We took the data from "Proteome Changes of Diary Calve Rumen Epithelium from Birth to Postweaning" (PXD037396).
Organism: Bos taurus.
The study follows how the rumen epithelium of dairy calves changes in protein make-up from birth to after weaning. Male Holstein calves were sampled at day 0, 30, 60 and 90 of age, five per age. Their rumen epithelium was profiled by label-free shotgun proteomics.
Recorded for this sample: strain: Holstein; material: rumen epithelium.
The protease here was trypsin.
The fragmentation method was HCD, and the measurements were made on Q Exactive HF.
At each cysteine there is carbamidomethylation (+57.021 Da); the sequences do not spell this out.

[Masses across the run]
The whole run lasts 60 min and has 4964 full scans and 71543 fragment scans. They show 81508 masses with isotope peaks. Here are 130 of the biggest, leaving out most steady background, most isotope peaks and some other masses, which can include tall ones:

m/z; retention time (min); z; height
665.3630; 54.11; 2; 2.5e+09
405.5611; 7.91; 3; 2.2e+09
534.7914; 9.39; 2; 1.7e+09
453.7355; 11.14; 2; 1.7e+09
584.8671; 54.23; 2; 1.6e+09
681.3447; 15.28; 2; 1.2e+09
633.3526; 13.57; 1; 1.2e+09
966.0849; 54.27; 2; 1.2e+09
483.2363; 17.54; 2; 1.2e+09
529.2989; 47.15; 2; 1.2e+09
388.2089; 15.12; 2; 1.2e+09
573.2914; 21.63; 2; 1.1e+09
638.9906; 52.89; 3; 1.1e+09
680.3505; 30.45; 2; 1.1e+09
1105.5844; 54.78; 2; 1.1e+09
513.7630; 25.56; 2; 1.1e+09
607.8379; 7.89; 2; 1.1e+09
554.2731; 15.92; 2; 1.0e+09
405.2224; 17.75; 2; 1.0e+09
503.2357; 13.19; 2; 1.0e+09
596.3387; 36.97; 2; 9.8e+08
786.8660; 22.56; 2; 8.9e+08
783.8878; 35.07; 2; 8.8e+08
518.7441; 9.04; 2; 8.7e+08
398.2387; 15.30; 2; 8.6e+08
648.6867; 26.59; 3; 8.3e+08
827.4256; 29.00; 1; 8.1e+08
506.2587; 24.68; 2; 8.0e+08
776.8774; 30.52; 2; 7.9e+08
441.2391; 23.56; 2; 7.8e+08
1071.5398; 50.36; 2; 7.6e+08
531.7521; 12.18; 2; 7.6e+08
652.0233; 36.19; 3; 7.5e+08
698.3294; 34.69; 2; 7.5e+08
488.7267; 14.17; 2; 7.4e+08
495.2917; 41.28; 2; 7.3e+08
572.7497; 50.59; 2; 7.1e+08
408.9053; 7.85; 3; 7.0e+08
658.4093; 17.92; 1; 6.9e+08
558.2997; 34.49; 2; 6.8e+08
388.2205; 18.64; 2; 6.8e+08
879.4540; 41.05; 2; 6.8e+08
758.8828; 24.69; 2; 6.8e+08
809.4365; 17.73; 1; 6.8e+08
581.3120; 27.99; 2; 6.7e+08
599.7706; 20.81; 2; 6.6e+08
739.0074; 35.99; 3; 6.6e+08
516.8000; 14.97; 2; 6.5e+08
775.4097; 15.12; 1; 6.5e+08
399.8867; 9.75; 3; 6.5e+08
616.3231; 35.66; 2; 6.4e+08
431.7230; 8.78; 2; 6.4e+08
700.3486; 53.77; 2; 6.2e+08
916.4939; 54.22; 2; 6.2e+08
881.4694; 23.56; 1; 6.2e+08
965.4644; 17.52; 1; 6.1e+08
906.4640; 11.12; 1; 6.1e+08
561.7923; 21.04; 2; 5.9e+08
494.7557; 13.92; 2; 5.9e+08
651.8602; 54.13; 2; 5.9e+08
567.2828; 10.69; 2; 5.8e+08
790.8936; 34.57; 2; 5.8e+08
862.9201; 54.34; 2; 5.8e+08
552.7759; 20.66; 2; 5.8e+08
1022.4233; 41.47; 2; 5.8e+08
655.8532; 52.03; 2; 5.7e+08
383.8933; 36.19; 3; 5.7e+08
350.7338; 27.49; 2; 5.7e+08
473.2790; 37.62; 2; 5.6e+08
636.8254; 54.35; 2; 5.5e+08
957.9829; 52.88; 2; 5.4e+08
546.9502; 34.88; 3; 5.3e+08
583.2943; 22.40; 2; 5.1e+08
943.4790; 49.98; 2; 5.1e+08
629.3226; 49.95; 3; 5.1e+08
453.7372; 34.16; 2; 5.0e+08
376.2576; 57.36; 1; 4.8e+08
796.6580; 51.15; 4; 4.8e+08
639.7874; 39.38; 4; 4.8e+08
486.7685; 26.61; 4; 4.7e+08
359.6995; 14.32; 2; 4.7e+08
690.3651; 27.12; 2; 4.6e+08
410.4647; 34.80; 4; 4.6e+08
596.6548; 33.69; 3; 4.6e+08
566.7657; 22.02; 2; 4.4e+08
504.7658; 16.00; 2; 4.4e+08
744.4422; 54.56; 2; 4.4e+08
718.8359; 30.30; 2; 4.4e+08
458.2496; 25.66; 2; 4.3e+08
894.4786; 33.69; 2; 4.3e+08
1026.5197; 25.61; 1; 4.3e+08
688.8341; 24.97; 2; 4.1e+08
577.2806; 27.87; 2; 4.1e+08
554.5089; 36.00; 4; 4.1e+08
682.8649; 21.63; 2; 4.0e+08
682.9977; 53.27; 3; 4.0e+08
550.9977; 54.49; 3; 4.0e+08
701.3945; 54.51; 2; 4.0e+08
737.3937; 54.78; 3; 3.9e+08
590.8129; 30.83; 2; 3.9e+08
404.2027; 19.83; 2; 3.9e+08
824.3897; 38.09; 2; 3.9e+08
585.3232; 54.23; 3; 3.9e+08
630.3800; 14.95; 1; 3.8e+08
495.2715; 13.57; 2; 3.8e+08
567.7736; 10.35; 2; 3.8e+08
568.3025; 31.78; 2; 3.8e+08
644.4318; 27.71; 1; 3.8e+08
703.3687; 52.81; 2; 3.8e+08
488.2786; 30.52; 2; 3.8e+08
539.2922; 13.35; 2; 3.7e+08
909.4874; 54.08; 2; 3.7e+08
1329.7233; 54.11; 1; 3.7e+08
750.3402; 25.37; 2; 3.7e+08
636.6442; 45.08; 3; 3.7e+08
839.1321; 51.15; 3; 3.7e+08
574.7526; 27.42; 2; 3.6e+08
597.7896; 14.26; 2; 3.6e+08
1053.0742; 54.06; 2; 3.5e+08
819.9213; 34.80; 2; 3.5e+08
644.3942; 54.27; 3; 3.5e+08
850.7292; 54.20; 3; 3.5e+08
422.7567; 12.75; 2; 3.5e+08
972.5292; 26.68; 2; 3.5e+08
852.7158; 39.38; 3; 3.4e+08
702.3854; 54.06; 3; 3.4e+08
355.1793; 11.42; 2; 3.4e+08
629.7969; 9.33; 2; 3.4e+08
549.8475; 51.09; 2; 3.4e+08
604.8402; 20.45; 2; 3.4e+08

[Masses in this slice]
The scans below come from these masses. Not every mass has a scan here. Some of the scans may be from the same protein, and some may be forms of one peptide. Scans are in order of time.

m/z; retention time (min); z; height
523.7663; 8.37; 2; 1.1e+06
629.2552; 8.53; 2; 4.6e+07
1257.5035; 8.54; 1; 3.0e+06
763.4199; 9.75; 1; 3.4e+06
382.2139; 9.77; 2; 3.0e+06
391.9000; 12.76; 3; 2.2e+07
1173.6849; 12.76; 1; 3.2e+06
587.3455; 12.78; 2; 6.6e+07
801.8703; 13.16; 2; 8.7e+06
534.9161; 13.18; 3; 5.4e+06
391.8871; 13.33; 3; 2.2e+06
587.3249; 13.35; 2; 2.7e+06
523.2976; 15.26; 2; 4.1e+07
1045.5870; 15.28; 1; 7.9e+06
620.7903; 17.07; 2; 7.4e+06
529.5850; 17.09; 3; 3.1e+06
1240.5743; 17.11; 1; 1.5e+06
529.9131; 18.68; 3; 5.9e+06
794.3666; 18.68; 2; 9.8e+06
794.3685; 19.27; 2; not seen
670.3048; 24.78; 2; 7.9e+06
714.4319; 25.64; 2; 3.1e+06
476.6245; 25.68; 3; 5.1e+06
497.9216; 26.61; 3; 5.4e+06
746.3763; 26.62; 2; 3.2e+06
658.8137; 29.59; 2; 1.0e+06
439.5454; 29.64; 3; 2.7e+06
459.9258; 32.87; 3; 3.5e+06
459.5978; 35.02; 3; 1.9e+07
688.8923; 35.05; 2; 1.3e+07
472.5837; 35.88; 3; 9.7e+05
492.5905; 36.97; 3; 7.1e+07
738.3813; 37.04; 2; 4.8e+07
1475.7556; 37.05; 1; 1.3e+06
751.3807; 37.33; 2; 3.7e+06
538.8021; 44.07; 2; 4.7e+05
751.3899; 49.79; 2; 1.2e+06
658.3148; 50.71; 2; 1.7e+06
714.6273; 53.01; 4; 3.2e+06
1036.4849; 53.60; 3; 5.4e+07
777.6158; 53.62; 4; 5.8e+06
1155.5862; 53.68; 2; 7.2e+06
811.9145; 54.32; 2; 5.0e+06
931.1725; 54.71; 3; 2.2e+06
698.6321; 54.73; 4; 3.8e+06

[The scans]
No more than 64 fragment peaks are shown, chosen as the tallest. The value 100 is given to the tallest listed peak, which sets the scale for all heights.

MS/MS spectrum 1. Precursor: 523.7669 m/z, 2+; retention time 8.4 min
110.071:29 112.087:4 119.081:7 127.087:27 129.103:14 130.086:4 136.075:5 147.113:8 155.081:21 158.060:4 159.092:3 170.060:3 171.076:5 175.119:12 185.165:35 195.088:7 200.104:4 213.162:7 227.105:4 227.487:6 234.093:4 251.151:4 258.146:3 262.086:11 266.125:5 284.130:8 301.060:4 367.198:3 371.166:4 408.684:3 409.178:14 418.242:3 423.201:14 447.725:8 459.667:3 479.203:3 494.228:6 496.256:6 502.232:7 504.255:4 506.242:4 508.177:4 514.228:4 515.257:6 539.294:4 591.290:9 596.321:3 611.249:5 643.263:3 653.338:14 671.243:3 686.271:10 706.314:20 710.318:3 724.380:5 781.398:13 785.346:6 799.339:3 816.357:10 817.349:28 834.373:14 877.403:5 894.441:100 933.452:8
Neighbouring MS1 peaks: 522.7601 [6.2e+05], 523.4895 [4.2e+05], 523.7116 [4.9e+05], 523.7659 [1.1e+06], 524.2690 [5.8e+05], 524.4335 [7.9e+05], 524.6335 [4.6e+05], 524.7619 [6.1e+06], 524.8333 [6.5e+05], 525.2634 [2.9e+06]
Marked peaks: 110.071 -> immonium H, 129.103 -> y1-H2O, 130.086 -> y1-NH3, 136.075 -> immonium Y, 147.113 -> y1, 185.165 -> a2, 213.162 -> b2, 367.198 -> y3, 408.684 -> y7-H2O(2+), 409.178 -> y7-NH3(2+), 504.255 -> y4, 515.257 -> prec-NH3(2+), 591.290 -> y5, 706.314 -> y6, 816.357 -> y7-H2O, 817.349 -> y7-NH3, 834.373 -> y7, 933.452 -> y8
First choice: IVQN[Deamidated]SHGYK (very strong)

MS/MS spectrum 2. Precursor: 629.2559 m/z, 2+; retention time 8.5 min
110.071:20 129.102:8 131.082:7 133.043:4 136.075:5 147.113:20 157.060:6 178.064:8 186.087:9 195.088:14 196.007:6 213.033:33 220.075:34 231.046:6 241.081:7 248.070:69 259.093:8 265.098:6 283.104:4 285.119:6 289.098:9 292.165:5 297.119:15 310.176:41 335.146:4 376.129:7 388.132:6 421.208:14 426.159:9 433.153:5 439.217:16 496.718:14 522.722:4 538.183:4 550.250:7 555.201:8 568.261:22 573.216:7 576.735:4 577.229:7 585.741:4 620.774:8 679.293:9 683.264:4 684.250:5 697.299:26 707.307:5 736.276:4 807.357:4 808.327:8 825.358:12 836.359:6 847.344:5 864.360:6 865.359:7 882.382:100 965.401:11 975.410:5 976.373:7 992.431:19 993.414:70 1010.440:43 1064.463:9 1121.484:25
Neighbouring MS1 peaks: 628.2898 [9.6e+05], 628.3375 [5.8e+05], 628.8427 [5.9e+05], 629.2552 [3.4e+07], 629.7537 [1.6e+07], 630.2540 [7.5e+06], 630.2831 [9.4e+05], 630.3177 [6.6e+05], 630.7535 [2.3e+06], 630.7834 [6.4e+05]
Marked peaks: 129.102 -> y1-H2O, 133.043 -> immonium C(cam), 136.075 -> immonium Y, 147.113 -> y1, 186.087 -> internal QG, 220.075 -> a2, 241.081 -> internal EE-H2O, 248.070 -> b2, 259.093 -> internal EE, 289.098 -> internal CQ, 292.165 -> y2-H2O, 310.176 -> y2, 376.129 -> b3, 388.132 -> internal EEE, 421.208 -> y3-H2O, 433.153 -> b4, 439.217 -> y3, 496.718 -> y8-H2O(2+), 550.250 -> y4-H2O, 568.261 -> y4, 576.735 -> y9-H2O(2+), 577.229 -> y9-NH3(2+), 585.741 -> y9(2+), 679.293 -> y5-H2O, 697.299 -> y5, 807.357 -> y6-H2O, 808.327 -> y6-NH3, 825.358 -> y6, 865.359 -> y7-NH3, 882.382 -> y7, 992.431 -> y8-H2O, 993.414 -> y8-NH3, 1010.440 -> y8
First choice: SCQGQEEEYK (very strong)
Probably co-isolated: HGVEETAAECR, 2+, precursor 629.78. Ions: 195.088 -> b2, 836.359 -> y7, 965.401 -> y8, 1064.463 -> y9, 1121.484 -> y10

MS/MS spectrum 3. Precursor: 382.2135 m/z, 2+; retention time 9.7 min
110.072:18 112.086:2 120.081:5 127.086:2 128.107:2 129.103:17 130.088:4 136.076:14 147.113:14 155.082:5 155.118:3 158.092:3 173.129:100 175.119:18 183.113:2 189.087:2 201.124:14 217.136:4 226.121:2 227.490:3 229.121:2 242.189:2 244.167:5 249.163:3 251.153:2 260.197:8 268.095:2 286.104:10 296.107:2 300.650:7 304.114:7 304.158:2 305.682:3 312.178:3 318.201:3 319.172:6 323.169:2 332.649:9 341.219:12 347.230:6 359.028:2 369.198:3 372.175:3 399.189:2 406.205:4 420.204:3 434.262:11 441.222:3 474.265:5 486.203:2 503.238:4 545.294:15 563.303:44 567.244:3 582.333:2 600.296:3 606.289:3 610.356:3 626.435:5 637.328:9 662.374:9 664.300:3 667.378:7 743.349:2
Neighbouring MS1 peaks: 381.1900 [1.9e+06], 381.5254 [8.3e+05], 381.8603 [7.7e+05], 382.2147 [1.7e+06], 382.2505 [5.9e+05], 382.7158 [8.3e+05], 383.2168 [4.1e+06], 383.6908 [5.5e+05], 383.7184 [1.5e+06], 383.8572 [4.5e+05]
Marked peaks: 129.103 -> y1-H2O, 130.088 -> y1-NH3, 147.113 -> y1, 173.129 -> a2, 183.113 -> b2-H2O, 201.124 -> b2, 229.121 -> internal VE, 242.189 -> y2-H2O, 260.197 -> y2, 286.104 -> internal ESS-H2O, 304.114 -> internal ESS, 347.230 -> y3, 399.189 -> b4-H2O, 434.262 -> y4, 545.294 -> y5-H2O, 563.303 -> y5, 662.374 -> y6
First choice: TVESSLK (very strong)

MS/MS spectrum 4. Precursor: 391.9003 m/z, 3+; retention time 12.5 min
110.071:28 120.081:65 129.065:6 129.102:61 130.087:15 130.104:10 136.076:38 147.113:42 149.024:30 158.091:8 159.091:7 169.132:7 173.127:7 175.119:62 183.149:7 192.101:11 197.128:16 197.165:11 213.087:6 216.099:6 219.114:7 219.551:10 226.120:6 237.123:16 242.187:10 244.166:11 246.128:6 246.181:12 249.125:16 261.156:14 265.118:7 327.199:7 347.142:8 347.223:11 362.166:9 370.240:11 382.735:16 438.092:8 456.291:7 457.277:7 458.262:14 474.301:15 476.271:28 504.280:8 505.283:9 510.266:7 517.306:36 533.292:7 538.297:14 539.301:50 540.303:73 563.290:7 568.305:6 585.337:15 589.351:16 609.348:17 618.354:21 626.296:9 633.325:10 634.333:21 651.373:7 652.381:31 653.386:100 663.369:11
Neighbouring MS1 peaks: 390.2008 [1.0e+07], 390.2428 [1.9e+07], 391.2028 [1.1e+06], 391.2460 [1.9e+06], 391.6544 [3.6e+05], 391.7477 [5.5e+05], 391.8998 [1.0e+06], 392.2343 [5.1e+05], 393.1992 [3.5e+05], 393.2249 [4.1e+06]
Marked peaks: 129.102 -> y1-H2O, 130.087 -> y1-NH3, 130.104 -> y1-H2O 13C, 147.113 -> y1, 242.187 -> b2, 246.181 -> y2, 347.223 -> y3, 370.240 -> b3, 457.277 -> b4, 458.262 -> y4-H2O, 476.271 -> y4, 505.283 -> b9-H2O(2+), 568.305 -> b5-NH3, 585.337 -> b5, 589.351 -> y5
First choice: KLQSQIETVK (very strong)

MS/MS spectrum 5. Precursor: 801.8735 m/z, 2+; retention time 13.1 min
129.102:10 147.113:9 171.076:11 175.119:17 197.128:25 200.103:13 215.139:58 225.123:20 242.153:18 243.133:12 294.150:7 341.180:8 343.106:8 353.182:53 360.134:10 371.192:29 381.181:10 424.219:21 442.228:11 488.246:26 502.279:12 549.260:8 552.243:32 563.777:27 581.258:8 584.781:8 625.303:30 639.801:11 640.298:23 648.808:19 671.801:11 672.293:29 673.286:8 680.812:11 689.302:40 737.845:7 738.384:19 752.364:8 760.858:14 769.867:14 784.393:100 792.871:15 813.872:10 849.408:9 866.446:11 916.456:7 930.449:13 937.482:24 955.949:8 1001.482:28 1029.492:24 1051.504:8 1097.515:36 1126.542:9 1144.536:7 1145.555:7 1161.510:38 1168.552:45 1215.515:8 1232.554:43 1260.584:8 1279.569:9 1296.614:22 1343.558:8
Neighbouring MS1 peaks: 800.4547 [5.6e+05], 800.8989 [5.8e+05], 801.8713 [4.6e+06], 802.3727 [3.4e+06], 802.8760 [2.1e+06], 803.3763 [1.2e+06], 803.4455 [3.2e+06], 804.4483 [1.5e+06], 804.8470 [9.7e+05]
Marked peaks: 129.102 -> y1-H2O, 147.113 -> y1, 200.103 -> internal QA, 215.139 -> a2, 225.123 -> b2-H2O, 243.133 -> b2, 294.150 -> y2, 353.182 -> b3-H2O, 360.134 -> internal QAC, 371.192 -> b3, 381.181 -> y3, 424.219 -> b4-H2O, 442.228 -> b4, 488.246 -> y5-CH4SO, 549.260 -> y10-CH4SO(2+), 552.243 -> y5, 581.258 -> y10(2+), 625.303 -> y6-CH4SO, 648.808 -> y12-CH4SO(2+), 671.801 -> y12-H2O(2+), 672.293 -> y12-NH3(2+), 680.812 -> y12(2+), 689.302 -> y6, 738.384 -> y7-CH4SO, 769.867 -> prec-CH4SO(2+), 792.871 -> prec-H2O(2+), 866.446 -> y8-CH4SO, 930.449 -> y8, 937.482 -> y9-CH4SO, 1001.482 -> y9, 1051.504 -> b9, 1097.515 -> y10-CH4SO, 1161.510 -> y10, 1168.552 -> y11-CH4SO, 1215.515 -> y11-NH3, 1232.554 -> y11, 1296.614 -> y12-CH4SO
First choice: ELQACAQLHGNSM[Oxidation]K (very strong)

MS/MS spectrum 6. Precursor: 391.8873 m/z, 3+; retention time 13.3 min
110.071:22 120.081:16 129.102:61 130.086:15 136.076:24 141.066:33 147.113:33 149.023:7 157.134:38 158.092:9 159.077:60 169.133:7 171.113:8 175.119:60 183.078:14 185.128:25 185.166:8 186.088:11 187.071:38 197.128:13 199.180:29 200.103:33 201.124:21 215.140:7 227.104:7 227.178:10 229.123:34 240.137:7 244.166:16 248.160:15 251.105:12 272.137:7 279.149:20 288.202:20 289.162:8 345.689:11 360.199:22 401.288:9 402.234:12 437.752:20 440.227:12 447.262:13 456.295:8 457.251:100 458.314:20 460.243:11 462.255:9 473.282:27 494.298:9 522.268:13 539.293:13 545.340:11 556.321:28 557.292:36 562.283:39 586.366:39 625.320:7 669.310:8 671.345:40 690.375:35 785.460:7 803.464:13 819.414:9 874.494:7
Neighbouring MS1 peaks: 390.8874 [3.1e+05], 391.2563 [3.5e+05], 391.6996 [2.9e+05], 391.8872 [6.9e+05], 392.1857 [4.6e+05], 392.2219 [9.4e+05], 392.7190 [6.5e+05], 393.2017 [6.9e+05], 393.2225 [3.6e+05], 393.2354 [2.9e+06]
Marked peaks: 129.102 -> y1-H2O, 130.086 -> y1-NH3, 147.113 -> y1, 159.077 -> a2, 187.071 -> b2, 248.160 -> y2, 345.689 -> y6(2+), 402.234 -> y7(2+), 437.752 -> y8(2+), 447.262 -> y4, 494.298 -> y9(2+), 562.283 -> y5, 690.375 -> y6, 785.460 -> y7-H2O, 803.464 -> y7, 874.494 -> y8
First choice: GELALKDAQTK (very strong)

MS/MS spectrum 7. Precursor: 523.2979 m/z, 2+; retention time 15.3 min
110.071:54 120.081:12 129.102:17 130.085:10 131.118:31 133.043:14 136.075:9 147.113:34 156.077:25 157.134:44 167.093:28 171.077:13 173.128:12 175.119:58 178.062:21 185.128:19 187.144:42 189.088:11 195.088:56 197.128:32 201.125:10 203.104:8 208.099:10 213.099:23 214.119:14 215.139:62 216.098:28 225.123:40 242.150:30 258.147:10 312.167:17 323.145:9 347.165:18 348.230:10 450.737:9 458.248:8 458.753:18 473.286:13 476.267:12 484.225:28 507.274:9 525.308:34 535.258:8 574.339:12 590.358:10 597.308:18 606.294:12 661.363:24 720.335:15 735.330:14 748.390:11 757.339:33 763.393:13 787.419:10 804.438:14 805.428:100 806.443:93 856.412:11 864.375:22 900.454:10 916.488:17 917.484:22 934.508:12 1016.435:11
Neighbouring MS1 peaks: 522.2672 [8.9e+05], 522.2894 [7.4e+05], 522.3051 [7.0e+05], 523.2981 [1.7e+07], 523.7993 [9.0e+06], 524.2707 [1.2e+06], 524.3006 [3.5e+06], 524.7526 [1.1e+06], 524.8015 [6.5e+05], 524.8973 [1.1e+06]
Marked peaks: 129.102 -> y1-H2O, 130.085 -> y1-NH3, 147.113 -> y1, 225.123 -> b2-NH3, 242.150 -> b2, 458.248 -> y8-NH3(2+), 476.267 -> y4, 787.419 -> y7-NH3, 804.438 -> y7
First choice: LQSQIETVK (strong)

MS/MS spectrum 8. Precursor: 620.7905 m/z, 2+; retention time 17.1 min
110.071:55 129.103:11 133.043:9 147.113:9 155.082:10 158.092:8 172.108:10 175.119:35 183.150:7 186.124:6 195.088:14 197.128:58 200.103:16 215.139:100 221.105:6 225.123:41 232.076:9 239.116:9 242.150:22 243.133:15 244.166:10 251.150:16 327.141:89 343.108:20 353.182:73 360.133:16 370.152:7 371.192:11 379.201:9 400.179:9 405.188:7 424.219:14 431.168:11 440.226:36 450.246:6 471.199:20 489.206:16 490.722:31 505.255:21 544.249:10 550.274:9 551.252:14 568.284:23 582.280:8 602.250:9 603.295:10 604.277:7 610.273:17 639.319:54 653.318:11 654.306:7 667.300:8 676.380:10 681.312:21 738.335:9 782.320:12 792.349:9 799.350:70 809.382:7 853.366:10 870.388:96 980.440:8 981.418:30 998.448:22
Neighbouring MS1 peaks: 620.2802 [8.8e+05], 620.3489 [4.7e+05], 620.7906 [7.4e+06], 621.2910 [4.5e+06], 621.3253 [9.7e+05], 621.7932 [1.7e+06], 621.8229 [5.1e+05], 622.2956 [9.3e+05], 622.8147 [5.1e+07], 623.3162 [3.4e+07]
Compared with scan 5, this peptide measures about 362.17 Da lighter. The peaks in common include that scan's b2 and b3. Shifted by that mass, divided by the ion's charge: that scan's y6 to 327.141 (y3 here), y8 to 568.284 (y5 here), y9 to 639.319 (y6 here), y10 to 799.350 (y7 here), y10(2+) to 400.179 (y7(2+) here).
Marked peaks: 110.071 -> immonium H, 133.043 -> immonium C(cam), 172.108 -> internal QA-CO, 195.088 -> internal HG, 200.103 -> internal QA, 215.139 -> a2, 225.123 -> b2-H2O, 232.076 -> internal AC, 242.150 -> internal LQ, 243.133 -> b2, 251.150 -> internal LH, 327.141 -> y3, 353.182 -> b3-H2O, 360.133 -> internal QAC, 371.192 -> b3, 400.179 -> y7(2+), 424.219 -> b4-H2O, 431.168 -> internal QACA, 440.226 -> y4, 450.246 -> internal AQLH, 551.252 -> y5-NH3, 568.284 -> y5, 639.319 -> y6, 782.320 -> y7-NH3, 799.350 -> y7, 853.366 -> y8-NH3, 870.388 -> y8, 981.418 -> y9-NH3, 998.448 -> y9
First choice: ELQACAQLHGN (very strong)

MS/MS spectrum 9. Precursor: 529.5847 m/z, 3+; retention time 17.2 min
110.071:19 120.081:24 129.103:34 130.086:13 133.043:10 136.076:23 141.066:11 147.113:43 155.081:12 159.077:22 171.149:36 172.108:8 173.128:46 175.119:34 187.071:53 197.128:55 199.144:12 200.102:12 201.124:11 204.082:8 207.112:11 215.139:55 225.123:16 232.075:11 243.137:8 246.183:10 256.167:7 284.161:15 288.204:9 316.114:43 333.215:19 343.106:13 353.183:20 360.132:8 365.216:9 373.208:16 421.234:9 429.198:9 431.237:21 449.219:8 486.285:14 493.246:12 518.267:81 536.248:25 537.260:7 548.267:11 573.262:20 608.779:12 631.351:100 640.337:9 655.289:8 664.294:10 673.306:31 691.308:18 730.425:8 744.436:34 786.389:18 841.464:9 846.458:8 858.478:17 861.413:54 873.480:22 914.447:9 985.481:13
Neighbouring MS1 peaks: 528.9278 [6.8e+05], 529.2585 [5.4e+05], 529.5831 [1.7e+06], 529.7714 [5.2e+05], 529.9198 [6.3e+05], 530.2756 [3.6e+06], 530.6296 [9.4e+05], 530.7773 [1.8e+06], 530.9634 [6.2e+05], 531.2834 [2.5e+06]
Compared with scan 5, the neutral mass is about 16.00 Da lighter. The peaks in common include that scan's b2 and y1. Shifted by that mass, divided by the ion's charge: scan 5's y5 to 536.248, y9 to 985.481, y10(2+) to 573.262.
Marked peaks: 110.071 -> immonium H, 129.103 -> y1-H2O, 130.086 -> y1-NH3, 133.043 -> immonium C(cam), 147.113 -> y1, 215.139 -> a2, 225.123 -> b2-H2O, 243.137 -> b2, 353.183 -> b3-H2O, 360.132 -> internal QAC, 449.219 -> y8-NH3(2+), 493.246 -> y9(2+), 536.248 -> y5, 573.262 -> y10(2+), 608.779 -> y11(2+), 655.289 -> b12(2+), 664.294 -> y12-NH3(2+), 673.306 -> b6, 786.389 -> y7, 914.447 -> b8, 985.481 -> y9
First choice: ELQACAQLHGNSMK (very strong)
Probably co-isolated: VVGICGTPEK, 2+, precursor 530.28. Ions: 199.144 -> b2, 256.167 -> b3, 373.208 -> y3, 691.308 -> y6, 861.413 -> y8

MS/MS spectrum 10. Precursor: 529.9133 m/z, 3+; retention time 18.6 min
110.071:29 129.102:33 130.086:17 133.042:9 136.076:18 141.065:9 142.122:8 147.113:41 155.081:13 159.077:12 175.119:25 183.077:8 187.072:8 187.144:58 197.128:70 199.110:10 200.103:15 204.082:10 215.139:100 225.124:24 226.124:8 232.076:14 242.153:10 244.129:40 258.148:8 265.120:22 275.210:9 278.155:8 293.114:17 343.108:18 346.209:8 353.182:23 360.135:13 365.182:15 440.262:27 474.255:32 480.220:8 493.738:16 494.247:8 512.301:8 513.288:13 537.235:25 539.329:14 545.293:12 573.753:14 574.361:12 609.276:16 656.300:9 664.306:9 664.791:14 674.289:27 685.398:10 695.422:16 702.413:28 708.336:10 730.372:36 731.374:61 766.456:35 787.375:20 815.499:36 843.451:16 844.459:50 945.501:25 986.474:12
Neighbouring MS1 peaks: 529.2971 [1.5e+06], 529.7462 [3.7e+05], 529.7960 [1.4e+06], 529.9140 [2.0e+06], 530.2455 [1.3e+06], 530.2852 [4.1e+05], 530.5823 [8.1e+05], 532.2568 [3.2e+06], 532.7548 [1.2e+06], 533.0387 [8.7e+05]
Relative to scan 9, this peptide measures about 0.99 Da heavier. The peaks in common include scan 9's y1. Shifted by that mass, divided by the ion's charge: scan 9's y5 to 537.235, y7 to 787.375, y9 to 986.474, y9(2+) to 493.738, y10(2+) to 573.753.
Marked peaks: 110.071 -> immonium H, 129.102 -> y1-H2O, 130.086 -> y1-NH3, 133.042 -> immonium C(cam), 147.113 -> y1, 215.139 -> a2, 225.124 -> b2-H2O, 278.155 -> y2, 353.182 -> b3-H2O, 360.135 -> internal QAC, 365.182 -> y3, 480.220 -> y4, 493.738 -> y9(2+), 537.235 -> y5, 573.753 -> y10(2+), 609.276 -> y11(2+), 664.306 -> y12-H2O(2+), 664.791 -> y12-NH3(2+), 674.289 -> y6, 787.375 -> y7, 986.474 -> y9
First choice: ELQACAQLHGN[Deamidated]SMK (very strong)

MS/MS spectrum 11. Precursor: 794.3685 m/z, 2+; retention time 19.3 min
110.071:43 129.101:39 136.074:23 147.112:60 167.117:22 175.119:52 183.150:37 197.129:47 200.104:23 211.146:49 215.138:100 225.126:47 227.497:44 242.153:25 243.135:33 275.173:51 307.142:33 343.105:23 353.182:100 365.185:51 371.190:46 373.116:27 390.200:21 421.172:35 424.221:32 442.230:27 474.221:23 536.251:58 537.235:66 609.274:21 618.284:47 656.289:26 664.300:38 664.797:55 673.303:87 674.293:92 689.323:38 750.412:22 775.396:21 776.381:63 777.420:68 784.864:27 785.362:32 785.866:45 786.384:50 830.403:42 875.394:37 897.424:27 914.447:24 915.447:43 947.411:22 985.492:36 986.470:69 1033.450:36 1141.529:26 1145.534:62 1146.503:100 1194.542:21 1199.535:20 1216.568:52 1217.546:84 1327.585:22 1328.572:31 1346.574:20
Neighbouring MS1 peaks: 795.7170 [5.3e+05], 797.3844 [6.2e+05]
The same neutral mass as scan 10, in a different charge state. Recurring here: that scan's y1, y3, y5, y6, y9 and y11(2+).
Marked peaks: 110.071 -> immonium H, 129.101 -> y1-H2O, 147.112 -> y1, 200.104 -> internal QA, 215.138 -> a2, 225.126 -> b2-H2O, 242.153 -> internal LQ, 243.135 -> b2, 353.182 -> b3-H2O, 365.185 -> y3, 371.190 -> b3, 424.221 -> b4-H2O, 442.230 -> b4, 537.235 -> y5, 609.274 -> y11(2+), 656.289 -> y6-H2O, 664.300 -> y12-H2O(2+), 664.797 -> y12-NH3(2+), 673.303 -> b6, 674.293 -> y6, 785.362 -> prec-H2O(2+), 785.866 -> prec-NH3(2+), 897.424 -> b8-NH3, 914.447 -> b8, 915.447 -> y8, 986.470 -> y9, 1146.503 -> y10, 1199.535 -> y11-H2O, 1217.546 -> y11, 1327.585 -> y12-H2O, 1328.572 -> y12-NH3
First choice: ELQACAQLHGN[Deamidated]SMK (moderate); or ELQACAQ[Deamidated]LHGNSMK (very weak)

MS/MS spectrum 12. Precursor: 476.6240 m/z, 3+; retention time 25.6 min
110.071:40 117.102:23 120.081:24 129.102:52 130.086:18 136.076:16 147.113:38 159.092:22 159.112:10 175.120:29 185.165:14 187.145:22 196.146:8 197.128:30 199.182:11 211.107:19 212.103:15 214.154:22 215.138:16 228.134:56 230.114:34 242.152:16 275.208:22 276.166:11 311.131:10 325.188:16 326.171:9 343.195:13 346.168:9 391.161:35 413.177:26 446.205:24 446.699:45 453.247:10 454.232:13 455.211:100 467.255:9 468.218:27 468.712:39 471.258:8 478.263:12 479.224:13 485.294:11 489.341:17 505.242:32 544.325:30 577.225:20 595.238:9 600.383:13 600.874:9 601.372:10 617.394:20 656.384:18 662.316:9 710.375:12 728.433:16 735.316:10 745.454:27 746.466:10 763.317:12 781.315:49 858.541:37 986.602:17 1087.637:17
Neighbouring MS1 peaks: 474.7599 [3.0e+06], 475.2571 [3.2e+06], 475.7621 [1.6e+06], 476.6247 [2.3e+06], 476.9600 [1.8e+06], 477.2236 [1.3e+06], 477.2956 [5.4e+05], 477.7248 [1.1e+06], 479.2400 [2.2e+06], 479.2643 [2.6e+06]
Marked peaks: 129.102 -> y1-H2O, 130.086 -> y1-NH3, 147.113 -> y1, 211.107 -> b2-NH3, 228.134 -> b2, 275.208 -> y2, 325.188 -> internal QIT-H2O, 343.195 -> internal QIT, 471.258 -> internal QITQ, 485.294 -> y8-NH3(2+), 489.341 -> y4, 544.325 -> y9(2+), 600.383 -> y5-NH3, 600.874 -> y10(2+), 601.372 -> y10(2+) 13C, 617.394 -> y5, 656.384 -> y11-NH3(2+), 728.433 -> y6-NH3, 745.454 -> y6, 858.541 -> y7, 986.602 -> y8, 1087.637 -> y9
First choice: VQITQLQQTIKK (very strong)

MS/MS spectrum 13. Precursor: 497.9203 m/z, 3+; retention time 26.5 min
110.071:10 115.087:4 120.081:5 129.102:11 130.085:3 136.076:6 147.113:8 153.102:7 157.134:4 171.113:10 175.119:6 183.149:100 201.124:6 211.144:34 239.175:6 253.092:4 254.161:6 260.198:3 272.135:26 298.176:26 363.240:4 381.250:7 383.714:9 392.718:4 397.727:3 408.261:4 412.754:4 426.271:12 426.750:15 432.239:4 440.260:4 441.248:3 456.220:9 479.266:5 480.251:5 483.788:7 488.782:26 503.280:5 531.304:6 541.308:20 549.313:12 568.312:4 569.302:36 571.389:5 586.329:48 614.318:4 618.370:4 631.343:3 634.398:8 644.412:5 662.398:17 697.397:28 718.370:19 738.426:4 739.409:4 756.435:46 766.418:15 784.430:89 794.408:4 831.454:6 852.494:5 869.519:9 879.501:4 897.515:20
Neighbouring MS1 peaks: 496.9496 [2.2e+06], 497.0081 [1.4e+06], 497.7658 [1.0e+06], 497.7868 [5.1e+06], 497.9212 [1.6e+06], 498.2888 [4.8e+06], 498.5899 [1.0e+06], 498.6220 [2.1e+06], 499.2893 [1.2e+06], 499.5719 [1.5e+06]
Marked peaks: 110.071 -> immonium H, 129.102 -> y1-H2O, 130.085 -> y1-NH3, 136.076 -> immonium Y, 147.113 -> y1, 479.266 -> b4, 480.251 -> y4
First choice: LLHDYQELM[Oxidation]SVK (strong)

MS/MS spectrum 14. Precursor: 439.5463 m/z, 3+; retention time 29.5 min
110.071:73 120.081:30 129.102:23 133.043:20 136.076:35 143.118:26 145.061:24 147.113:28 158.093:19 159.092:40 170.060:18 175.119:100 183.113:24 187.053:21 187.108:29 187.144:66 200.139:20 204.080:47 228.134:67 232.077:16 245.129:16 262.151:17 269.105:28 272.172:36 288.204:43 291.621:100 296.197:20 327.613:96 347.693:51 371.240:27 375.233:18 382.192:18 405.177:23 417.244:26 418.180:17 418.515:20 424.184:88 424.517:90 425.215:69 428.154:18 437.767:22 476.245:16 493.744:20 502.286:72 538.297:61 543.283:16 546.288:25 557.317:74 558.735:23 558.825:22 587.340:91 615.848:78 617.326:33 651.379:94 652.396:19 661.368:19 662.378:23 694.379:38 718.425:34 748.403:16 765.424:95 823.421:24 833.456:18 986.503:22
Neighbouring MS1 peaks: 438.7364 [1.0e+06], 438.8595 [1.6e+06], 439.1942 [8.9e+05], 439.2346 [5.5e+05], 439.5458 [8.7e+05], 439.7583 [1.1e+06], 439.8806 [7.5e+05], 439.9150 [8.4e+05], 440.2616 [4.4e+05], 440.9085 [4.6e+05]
Marked peaks: 110.071 -> immonium H, 133.043 -> a1, 136.076 -> immonium Y, 158.093 -> y1-NH3, 159.092 -> immonium W, 175.119 -> y1, 204.080 -> a2, 232.077 -> b2, 272.172 -> y2, 347.693 -> y5(2+), 371.240 -> y3, 493.744 -> y7(2+), 543.283 -> y8(2+), 557.317 -> y4, 694.379 -> y5, 823.421 -> y6
First choice: CAVYEHWVPR (very strong)

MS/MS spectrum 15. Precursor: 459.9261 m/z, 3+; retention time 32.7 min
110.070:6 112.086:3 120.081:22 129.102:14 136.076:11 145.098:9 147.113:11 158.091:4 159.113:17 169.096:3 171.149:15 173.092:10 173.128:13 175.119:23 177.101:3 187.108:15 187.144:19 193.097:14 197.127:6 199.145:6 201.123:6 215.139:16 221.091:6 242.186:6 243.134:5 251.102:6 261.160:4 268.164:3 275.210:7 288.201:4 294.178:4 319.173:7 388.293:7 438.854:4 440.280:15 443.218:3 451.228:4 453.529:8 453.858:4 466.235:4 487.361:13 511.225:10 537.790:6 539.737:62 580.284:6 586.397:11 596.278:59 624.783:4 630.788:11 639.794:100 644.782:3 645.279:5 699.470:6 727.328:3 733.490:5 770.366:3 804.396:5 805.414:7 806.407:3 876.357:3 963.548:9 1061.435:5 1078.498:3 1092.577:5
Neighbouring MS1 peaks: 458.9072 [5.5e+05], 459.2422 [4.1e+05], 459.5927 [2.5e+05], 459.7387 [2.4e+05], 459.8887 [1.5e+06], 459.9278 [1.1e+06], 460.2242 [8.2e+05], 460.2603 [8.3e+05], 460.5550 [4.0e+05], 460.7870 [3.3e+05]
Marked peaks: 120.081 -> immonium F, 129.102 -> y1-H2O, 145.098 -> a2, 147.113 -> y1, 173.092 -> b2, 268.164 -> b3-H2O, 275.210 -> y2, 388.293 -> y3, 487.361 -> y4, 537.790 -> y9-H2O(2+), 645.279 -> b6, 733.490 -> y6, 963.548 -> y8, 1092.577 -> y9
First choice: ATLEN[Deamidated]DFVVLKK (strong)

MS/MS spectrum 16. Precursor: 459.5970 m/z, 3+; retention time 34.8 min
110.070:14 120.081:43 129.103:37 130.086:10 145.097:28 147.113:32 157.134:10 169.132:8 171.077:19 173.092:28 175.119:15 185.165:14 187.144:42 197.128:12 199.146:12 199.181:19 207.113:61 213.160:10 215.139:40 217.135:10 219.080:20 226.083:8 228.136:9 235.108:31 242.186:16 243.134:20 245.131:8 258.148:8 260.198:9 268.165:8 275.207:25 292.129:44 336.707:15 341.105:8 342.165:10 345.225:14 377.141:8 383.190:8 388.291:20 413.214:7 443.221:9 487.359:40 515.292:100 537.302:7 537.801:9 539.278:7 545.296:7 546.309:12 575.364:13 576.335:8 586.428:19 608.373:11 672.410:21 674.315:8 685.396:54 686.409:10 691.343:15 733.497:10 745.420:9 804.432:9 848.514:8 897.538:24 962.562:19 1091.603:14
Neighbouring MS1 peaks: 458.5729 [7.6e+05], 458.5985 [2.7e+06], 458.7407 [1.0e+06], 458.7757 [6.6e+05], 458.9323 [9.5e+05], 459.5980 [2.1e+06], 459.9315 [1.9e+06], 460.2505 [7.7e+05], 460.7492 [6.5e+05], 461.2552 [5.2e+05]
Against scan 15, this peptide measures about 0.99 Da lighter. Shared peaks include scan 15's b2, y1, y2, y3, y4 and y6. Moved by the same mass: that scan's y8 to 962.562, y9 to 1091.603.
Marked peaks: 120.081 -> immonium F, 129.103 -> y1-H2O, 130.086 -> y1-NH3, 145.097 -> a2, 147.113 -> y1, 173.092 -> b2, 268.165 -> b3-H2O, 275.207 -> y2, 388.291 -> y3, 487.359 -> y4, 537.302 -> y9-H2O(2+), 537.801 -> y9-NH3(2+), 546.309 -> y9(2+), 586.428 -> y5, 733.497 -> y6, 848.514 -> y7, 962.562 -> y8, 1091.603 -> y9
First choice: ATLENDFVVLKK (very strong)

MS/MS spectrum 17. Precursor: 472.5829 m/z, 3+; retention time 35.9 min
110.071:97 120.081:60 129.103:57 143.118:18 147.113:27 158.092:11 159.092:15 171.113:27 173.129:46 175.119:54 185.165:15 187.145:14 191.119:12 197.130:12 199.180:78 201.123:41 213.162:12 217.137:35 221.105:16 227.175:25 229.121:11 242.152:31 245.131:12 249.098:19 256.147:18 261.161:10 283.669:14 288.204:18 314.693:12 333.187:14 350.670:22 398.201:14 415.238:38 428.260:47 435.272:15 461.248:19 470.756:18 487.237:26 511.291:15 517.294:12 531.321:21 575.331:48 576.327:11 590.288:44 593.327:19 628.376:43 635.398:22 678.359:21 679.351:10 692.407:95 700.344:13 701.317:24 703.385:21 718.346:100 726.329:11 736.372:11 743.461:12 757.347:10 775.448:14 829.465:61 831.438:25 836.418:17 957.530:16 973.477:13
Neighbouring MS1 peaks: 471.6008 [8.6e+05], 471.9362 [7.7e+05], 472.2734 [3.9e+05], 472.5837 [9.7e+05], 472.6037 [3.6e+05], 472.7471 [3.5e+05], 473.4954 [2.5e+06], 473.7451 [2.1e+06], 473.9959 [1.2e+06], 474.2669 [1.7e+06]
Marked peaks: 110.071 -> immonium H, 120.081 -> immonium F, 129.103 -> y1-H2O, 147.113 -> y1, 201.123 -> y2-NH3, 217.137 -> a2, 242.152 -> internal GLA, 245.131 -> b2, 487.237 -> y9(2+), 517.294 -> y5, 703.385 -> y7-H2O, 836.418 -> y8, 973.477 -> y9
First choice: MLVVHDGFEGLAK (strong)

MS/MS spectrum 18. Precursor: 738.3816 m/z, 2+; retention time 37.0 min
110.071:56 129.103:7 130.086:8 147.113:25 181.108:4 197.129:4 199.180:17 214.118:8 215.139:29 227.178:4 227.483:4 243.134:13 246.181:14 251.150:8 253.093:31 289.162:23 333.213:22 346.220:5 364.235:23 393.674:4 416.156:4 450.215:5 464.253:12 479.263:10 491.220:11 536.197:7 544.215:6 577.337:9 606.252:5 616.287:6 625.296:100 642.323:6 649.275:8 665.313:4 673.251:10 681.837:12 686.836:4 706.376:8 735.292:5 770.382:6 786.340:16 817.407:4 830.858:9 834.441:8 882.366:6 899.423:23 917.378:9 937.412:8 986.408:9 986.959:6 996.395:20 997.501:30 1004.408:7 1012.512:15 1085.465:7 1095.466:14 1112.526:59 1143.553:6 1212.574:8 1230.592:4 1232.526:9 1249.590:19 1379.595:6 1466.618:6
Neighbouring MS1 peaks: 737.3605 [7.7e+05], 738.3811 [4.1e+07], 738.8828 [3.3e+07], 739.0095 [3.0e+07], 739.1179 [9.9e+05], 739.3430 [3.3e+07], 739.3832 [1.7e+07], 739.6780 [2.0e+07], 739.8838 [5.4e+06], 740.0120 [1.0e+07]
Relative to scan 13, this peptide measures about 15.99 Da lighter. Recurring here: scan 13's b4 and y1. Moved by the same mass: scan 13's y4 to 464.253.
Marked peaks: 110.071 -> immonium H, 129.103 -> y1-H2O, 130.086 -> y1-NH3, 147.113 -> y1, 199.180 -> a2, 227.178 -> b2, 246.181 -> y2, 251.150 -> internal LH, 253.093 -> internal HD, 333.213 -> y3, 346.220 -> b3-H2O, 364.235 -> b3, 416.156 -> internal HDY, 450.215 -> b7(2+), 464.253 -> y4, 479.263 -> b4, 536.197 -> internal DYQE, 544.215 -> internal HDYQ, 577.337 -> y5, 616.287 -> y10-H2O(2+), 625.296 -> y10(2+), 642.323 -> b5, 681.837 -> y11(2+), 706.376 -> y6, 770.382 -> b6, 817.407 -> y7-NH3, 834.441 -> y7, 899.423 -> b7, 997.501 -> y8, 1012.512 -> b8, 1112.526 -> y9, 1143.553 -> b9, 1212.574 -> b10-H2O, 1230.592 -> b10, 1249.590 -> y10
First choice: LLHDYQELMSVK (very strong)
Probably co-isolated: EIVNVGHSFHVNFEDSDNR, 3+, precursor 739.01. Ions: 243.134 -> b2, 289.162 -> y2, 491.220 -> y4, 606.252 -> y5, 735.292 -> y6, 996.395 -> y8, 1095.466 -> y9, 1232.526 -> y10, 1379.595 -> y11

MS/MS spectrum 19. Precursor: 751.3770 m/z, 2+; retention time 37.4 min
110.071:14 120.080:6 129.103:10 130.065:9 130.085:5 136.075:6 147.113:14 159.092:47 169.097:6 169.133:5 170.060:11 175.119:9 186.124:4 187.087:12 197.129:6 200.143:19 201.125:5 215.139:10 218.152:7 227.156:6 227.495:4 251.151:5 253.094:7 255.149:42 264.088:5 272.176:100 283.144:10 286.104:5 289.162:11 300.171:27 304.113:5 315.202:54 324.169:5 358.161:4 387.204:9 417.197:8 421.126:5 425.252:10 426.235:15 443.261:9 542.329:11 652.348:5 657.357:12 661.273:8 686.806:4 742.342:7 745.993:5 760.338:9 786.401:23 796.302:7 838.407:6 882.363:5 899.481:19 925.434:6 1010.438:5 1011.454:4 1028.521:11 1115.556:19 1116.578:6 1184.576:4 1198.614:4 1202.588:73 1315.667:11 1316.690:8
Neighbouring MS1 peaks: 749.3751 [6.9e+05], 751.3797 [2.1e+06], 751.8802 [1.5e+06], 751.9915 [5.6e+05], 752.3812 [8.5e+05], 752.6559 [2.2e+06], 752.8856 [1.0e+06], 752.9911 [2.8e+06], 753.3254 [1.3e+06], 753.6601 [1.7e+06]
Marked peaks: 129.103 -> y1-H2O, 130.085 -> y1-NH3, 147.113 -> y1, 159.092 -> immonium W, 169.097 -> internal PA, 201.125 -> y2-NH3, 218.152 -> y2, 272.176 -> a2, 286.104 -> internal SSE-H2O, 300.171 -> b2, 304.113 -> internal SSE, 315.202 -> y3, 358.161 -> internal IED, 387.204 -> b3, 417.197 -> internal LSSE, 425.252 -> y4-H2O, 426.235 -> y4-NH3, 443.261 -> y4, 542.329 -> y5, 657.357 -> y6, 786.401 -> y7, 899.481 -> y8, 1028.521 -> y9, 1115.556 -> y10, 1184.576 -> y11-H2O, 1202.588 -> y11, 1315.667 -> y12
First choice: WLSSEIEDVQPAK (very strong)

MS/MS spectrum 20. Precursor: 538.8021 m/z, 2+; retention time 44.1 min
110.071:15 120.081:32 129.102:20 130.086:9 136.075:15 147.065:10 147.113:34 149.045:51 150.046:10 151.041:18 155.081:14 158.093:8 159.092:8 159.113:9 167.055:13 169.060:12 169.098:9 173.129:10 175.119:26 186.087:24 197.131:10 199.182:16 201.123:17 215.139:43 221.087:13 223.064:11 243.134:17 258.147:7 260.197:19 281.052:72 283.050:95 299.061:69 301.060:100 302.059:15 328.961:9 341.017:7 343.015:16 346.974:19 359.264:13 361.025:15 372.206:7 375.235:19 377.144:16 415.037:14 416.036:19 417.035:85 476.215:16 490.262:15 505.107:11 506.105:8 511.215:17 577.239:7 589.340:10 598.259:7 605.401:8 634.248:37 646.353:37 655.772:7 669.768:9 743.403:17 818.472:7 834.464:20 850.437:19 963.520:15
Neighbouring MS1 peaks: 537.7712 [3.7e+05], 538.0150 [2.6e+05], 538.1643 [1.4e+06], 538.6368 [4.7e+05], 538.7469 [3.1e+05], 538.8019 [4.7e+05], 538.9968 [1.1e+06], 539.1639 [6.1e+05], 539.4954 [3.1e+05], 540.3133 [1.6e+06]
Marked peaks: 120.081 -> immonium F, 129.102 -> y1-H2O, 130.086 -> y1-NH3, 147.113 -> y1, 215.139 -> a2, 243.134 -> b2, 260.197 -> y2, 359.264 -> y3, 605.401 -> y5, 834.464 -> y7, 963.520 -> y8
First choice: LENDFVVLK (strong)

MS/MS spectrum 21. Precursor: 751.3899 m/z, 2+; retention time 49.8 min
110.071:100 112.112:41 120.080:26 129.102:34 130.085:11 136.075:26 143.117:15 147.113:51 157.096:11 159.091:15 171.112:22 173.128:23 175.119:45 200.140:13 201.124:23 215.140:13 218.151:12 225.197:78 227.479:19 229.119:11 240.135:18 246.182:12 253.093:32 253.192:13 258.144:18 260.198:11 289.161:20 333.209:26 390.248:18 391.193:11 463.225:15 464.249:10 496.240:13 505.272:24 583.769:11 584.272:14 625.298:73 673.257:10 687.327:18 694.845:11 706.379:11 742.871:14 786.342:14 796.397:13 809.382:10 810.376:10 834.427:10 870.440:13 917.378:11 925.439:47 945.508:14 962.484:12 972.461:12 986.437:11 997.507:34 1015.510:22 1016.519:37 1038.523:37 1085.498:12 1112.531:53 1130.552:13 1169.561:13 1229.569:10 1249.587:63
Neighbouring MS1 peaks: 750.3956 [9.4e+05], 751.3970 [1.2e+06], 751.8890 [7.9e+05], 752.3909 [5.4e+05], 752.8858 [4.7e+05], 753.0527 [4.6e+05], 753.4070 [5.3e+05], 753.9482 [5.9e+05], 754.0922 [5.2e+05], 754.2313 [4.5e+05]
Marked peaks: 110.071 -> immonium H, 112.112 -> a1, 129.102 -> y1-H2O, 130.085 -> y1-NH3, 136.075 -> immonium Y, 147.113 -> y1, 225.197 -> a2, 246.182 -> y2, 253.093 -> internal HD, 253.192 -> b2, 333.209 -> y3, 390.248 -> b3, 463.225 -> b7(2+), 464.249 -> y4, 505.272 -> b4, 625.298 -> y10(2+), 706.379 -> y6, 742.871 -> prec-NH3(2+), 796.397 -> b6, 834.427 -> y7, 925.439 -> b7, 997.507 -> y8, 1038.523 -> b8, 1112.531 -> y9, 1169.561 -> b9, 1249.587 -> y10
First choice: [Delta:H(2)C(2)]-LLHDYQELMSVK (weak)

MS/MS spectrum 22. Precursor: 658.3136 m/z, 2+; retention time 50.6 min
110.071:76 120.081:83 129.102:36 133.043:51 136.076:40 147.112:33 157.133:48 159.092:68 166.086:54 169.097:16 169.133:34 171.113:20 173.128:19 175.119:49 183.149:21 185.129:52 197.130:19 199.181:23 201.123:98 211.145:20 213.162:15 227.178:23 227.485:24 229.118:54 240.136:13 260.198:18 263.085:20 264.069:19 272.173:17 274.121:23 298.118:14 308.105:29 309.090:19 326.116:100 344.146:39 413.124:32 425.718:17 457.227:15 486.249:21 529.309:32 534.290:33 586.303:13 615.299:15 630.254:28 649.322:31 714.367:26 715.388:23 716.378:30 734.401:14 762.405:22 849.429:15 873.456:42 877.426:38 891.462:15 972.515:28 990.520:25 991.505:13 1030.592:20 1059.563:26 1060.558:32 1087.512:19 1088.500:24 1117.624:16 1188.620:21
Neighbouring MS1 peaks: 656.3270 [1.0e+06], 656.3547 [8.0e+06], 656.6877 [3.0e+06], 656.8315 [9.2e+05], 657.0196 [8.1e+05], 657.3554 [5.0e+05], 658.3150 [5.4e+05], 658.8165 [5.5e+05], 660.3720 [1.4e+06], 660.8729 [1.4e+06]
Marked peaks: 120.081 -> immonium F, 133.043 -> immonium C(cam), 136.076 -> immonium Y, 166.086 -> y1, 201.123 -> a2, 229.118 -> b2, 308.105 -> y2-H2O, 326.116 -> y2, 344.146 -> b3, 457.227 -> b4, 534.290 -> internal LKEY, 714.367 -> b6, 849.429 -> a7, 877.426 -> b7, 990.520 -> b8, 1087.512 -> y8
First choice: VEDLKEYICF (very strong)

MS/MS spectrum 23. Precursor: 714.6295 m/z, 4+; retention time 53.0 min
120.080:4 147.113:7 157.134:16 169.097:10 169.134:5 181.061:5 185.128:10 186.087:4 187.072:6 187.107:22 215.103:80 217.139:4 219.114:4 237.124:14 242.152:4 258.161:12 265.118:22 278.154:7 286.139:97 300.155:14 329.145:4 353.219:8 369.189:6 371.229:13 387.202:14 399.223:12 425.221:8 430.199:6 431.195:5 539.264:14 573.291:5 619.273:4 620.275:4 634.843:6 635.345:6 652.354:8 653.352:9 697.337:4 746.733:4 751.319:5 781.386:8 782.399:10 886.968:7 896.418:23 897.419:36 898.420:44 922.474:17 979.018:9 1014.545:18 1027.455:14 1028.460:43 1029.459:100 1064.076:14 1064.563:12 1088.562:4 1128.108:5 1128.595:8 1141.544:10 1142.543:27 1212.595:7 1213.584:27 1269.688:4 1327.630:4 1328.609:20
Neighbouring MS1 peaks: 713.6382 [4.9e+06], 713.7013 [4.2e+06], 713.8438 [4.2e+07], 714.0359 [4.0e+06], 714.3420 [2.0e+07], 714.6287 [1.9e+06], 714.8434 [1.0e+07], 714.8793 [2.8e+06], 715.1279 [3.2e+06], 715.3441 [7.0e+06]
Marked peaks: 147.113 -> y1, 886.968 -> y16(2+), 922.474 -> y17(2+), 979.018 -> y18(2+), 1014.545 -> y19(2+), 1064.076 -> y20(2+), 1128.108 -> y21(2+)
First choice: SQNASLQVAIADAEQRGELALKDAQTK (strong)
Probably co-isolated: VDALMDEINFMK, 2+, precursor 713.34. Ions: 215.103 -> b2, 278.154 -> y2, 286.139 -> b3, 399.223 -> b4, 425.221 -> y3, 539.264 -> y4, 652.354 -> y5, 896.418 -> y7, 1027.455 -> y8

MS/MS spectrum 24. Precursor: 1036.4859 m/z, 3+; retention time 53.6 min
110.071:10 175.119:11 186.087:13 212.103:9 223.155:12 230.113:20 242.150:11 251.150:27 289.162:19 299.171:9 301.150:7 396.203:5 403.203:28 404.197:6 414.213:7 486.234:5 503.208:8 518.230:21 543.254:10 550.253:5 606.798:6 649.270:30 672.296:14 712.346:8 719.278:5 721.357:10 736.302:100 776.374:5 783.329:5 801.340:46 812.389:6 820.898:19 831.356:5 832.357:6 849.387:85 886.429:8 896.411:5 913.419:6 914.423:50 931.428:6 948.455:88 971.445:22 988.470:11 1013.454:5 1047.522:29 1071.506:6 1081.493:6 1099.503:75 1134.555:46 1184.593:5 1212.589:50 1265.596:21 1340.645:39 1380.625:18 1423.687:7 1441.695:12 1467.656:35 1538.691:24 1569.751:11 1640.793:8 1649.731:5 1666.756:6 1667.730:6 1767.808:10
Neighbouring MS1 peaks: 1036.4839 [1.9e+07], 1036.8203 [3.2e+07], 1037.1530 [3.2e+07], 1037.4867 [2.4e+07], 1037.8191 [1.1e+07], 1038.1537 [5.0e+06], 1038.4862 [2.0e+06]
Marked peaks: 110.071 -> immonium H, 175.119 -> y1, 186.087 -> internal GQ, 212.103 -> internal QT-H2O, 223.155 -> a2, 230.113 -> internal QT, 242.150 -> internal QL, 251.150 -> b2, 289.162 -> y2, 299.171 -> internal LGQ, 301.150 -> internal TQA, 396.203 -> b3-H2O, 403.203 -> y3, 414.213 -> b3, 518.230 -> y4, 543.254 -> b4, 550.253 -> b9(2+), 606.798 -> b10(2+), 649.270 -> y5, 672.296 -> b5, 712.346 -> b12-H2O(2+), 719.278 -> y6-NH3, 721.357 -> b12(2+), 736.302 -> y6, 776.374 -> b13-H2O(2+), 783.329 -> b6-H2O, 801.340 -> b6, 812.389 -> b14-NH3(2+), 820.898 -> b14(2+), 832.357 -> y7-NH3, 849.387 -> y7, 886.429 -> a7, 896.411 -> b7-H2O, 913.419 -> b16-NH3(2+), 914.423 -> b7, 931.428 -> y8-NH3, 948.455 -> y8, 971.445 -> b8, 1047.522 -> y9, 1071.506 -> a9, 1081.493 -> b9-H2O, 1099.503 -> b9, 1134.555 -> y10, 1184.593 -> a10, 1212.589 -> b10, 1265.596 -> y11, 1340.645 -> b11, 1380.625 -> y12, 1423.687 -> b12-H2O, 1441.695 -> b12, 1467.656 -> y13, 1538.691 -> y14, 1569.751 -> b13, 1640.793 -> b14, 1649.731 -> y15-NH3, 1666.756 -> y15, 1767.808 -> y16
First choice: HLYEEELGQLQTQASDMSVVLSMDNNR (very strong)

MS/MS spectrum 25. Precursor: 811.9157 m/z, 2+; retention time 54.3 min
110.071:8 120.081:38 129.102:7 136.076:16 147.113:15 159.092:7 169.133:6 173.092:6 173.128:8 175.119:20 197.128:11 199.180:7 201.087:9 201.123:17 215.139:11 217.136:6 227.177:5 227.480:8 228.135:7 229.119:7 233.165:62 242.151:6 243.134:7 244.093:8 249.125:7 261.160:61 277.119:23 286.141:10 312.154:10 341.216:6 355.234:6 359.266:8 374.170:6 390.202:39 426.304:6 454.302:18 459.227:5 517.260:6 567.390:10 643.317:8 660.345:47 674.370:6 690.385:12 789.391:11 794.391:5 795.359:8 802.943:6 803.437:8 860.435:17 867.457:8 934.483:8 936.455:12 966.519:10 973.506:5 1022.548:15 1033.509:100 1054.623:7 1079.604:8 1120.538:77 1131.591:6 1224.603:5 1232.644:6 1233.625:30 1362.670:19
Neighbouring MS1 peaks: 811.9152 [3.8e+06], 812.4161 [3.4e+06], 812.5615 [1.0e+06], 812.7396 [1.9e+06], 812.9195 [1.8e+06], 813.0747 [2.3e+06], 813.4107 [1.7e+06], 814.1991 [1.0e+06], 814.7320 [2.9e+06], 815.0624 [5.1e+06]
Marked peaks: 120.081 -> immonium F, 159.092 -> immonium W, 173.128 -> internal IS-CO, 175.119 -> y1, 201.123 -> internal IS, 215.139 -> internal EI-CO, 233.165 -> a2, 243.134 -> internal EI, 249.125 -> internal FE-CO, 261.160 -> b2, 277.119 -> internal FE, 374.170 -> internal PFE, 390.202 -> b3, 517.260 -> y8(2+), 643.317 -> y5-NH3, 660.345 -> y5, 789.391 -> y6, 936.455 -> y7, 1033.509 -> y8, 1120.538 -> y9, 1233.625 -> y10, 1362.670 -> y11
First choice: LFEISPFEPWTTR (very strong)

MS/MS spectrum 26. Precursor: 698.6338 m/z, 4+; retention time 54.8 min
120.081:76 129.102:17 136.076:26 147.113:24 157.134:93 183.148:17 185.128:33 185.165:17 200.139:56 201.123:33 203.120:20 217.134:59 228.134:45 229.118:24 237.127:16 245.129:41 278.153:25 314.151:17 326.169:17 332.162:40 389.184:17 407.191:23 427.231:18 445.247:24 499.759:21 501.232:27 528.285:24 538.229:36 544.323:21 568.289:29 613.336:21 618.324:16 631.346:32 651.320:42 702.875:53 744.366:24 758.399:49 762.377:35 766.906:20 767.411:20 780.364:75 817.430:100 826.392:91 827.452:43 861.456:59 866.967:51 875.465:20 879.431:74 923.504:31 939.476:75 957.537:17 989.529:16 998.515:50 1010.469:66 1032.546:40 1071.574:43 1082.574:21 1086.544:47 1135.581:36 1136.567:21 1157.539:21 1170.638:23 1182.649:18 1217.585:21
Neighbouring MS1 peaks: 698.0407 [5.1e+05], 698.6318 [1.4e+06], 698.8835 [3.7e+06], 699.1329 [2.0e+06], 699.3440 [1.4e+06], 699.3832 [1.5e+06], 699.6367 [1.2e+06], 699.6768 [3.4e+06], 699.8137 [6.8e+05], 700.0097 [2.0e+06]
Marked peaks: 120.081 -> immonium F, 136.076 -> immonium Y, 157.134 -> a2, 185.128 -> b2, 314.151 -> internal PFS-H2O, 332.162 -> internal PFS, 445.247 -> internal LPFS, 499.759 -> y9(2+), 528.285 -> y5, 568.289 -> y10(2+), 631.346 -> internal PFSLVS, 702.875 -> y13(2+), 758.399 -> y14-NH3(2+), 766.906 -> y14(2+), 767.411 -> y14(2+) 13C, 817.430 -> y15(2+), 861.456 -> y8, 866.967 -> y16(2+), 923.504 -> y17(2+), 998.515 -> y9, 1032.546 -> y19(2+), 1135.581 -> y10
First choice: ALPFSLVSMLVTQGLVHHGYLAANPR (strong)

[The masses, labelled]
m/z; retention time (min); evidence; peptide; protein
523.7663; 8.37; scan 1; IVQN[Deamidated]SHGYK; UGDH
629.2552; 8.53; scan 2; SCQGQEEEYK; KRT78 (or a close relative)
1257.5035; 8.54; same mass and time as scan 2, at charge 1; SCQGQEEEYK; KRT78 (or a close relative)
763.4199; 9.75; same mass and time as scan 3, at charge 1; TVESSLK; KRT78 (or a close relative)
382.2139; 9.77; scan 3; TVESSLK; KRT78 (or a close relative)
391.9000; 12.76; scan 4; KLQSQIETVK; KRT78 (or a close relative)
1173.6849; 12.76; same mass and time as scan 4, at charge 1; KLQSQIETVK; KRT78 (or a close relative)
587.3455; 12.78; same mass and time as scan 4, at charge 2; KLQSQIETVK; KRT78 (or a close relative)
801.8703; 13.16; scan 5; ELQACAQLHGNSM[Oxidation]K; KRT78 (or a close relative)
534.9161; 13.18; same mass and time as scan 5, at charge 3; ELQACAQLHGNSM[Oxidation]K; KRT78 (or a close relative)
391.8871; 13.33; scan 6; GELALKDAQTK; KRT78 (or a close relative)
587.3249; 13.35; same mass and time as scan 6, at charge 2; GELALKDAQTK; KRT78 (or a close relative)
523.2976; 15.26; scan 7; LQSQIETVK; KRT78 (or a close relative)
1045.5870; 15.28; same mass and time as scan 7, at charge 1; LQSQIETVK; KRT78 (or a close relative)
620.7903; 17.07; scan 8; ELQACAQLHGN; KRT78 (or a close relative)
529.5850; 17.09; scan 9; ELQACAQLHGNSMK; KRT78 (or a close relative)
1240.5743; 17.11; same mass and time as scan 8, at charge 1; ELQACAQLHGN; KRT78 (or a close relative)
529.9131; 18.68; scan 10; ELQACAQLHGN[Deamidated]SMK; KRT78 (or a close relative)
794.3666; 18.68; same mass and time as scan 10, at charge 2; ELQACAQLHGN[Deamidated]SMK; KRT78 (or a close relative)
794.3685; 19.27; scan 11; ELQACAQLHGN[Deamidated]SMK (site uncertain); KRT78 (or a close relative)
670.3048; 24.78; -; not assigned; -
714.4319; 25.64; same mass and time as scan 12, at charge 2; VQITQLQQTIKK; KRT78 (or a close relative)
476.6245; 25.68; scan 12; VQITQLQQTIKK; KRT78 (or a close relative)
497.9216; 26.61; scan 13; LLHDYQELM[Oxidation]SVK; KRT78 (or a close relative)
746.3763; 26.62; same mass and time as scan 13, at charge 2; LLHDYQELM[Oxidation]SVK; KRT78 (or a close relative)
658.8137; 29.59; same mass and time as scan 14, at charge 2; CAVYEHWVPR; UGDH
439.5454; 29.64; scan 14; CAVYEHWVPR; UGDH
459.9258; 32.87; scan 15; ATLEN[Deamidated]DFVVLKK; KRT78 (or a close relative)
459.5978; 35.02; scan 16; ATLENDFVVLKK; KRT78 (or a close relative)
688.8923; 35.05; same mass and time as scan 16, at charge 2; ATLENDFVVLKK; KRT78 (or a close relative)
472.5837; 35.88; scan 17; MLVVHDGFEGLAK; PFKM
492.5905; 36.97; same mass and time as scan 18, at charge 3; LLHDYQELMSVK; KRT78 (or a close relative)
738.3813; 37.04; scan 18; LLHDYQELMSVK; KRT78 (or a close relative)
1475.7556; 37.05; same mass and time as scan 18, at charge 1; LLHDYQELMSVK; KRT78 (or a close relative)
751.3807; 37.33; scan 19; WLSSEIEDVQPAK; NDUFA9
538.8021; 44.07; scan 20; LENDFVVLK; KRT78 (or a close relative)
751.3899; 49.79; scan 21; [Delta:H(2)C(2)]-LLHDYQELMSVK (only a guess); KRT78 (or a close relative), if the peptide is right
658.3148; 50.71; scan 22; VEDLKEYICF; KRT78 (or a close relative)
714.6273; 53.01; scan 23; SQNASLQVAIADAEQRGELALKDAQTK; KRT78 (or a close relative)
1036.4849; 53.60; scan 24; HLYEEELGQLQTQASDMSVVLSMDNNR; KRT78 (or a close relative)
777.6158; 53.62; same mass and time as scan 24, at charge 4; HLYEEELGQLQTQASDMSVVLSMDNNR; KRT78 (or a close relative)
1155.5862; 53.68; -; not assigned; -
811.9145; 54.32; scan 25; LFEISPFEPWTTR; NDUFA9
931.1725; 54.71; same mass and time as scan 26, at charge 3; ALPFSLVSMLVTQGLVHHGYLAANPR; OCIAD2
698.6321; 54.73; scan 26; ALPFSLVSMLVTQGLVHHGYLAANPR; OCIAD2

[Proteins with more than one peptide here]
- Scans 1 and 14: 2 peptides of UDP-glucose 6-dehydrogenase (UGDH, P12378). These scans cover residues 116-124 and 196-205 of its 494 residues.
- Scans 2, 3, 4, 5, 6, 7, 8, 9, 10, 11, 12, 13, 15, 16, 18, 20, 22, 23 and 24: 14 peptides of Keratin, type II cytoskeletal 78 (KRT78, A6QNX5). These scans cover residues 183-192, 203-214, 230-239, 242-268, 304-317, 321-368, 386-397 and 517-523 of its 528 residues. Scan 21 may belong here too.
- Scans 19 and 25: 2 peptides of NADH dehydrogenase [ubiquinone] 1 alpha subcomplex subunit 9, mitochondrial (NDUFA9, P34943). These scans cover residues 304-316 and 361-373 of its 380 residues.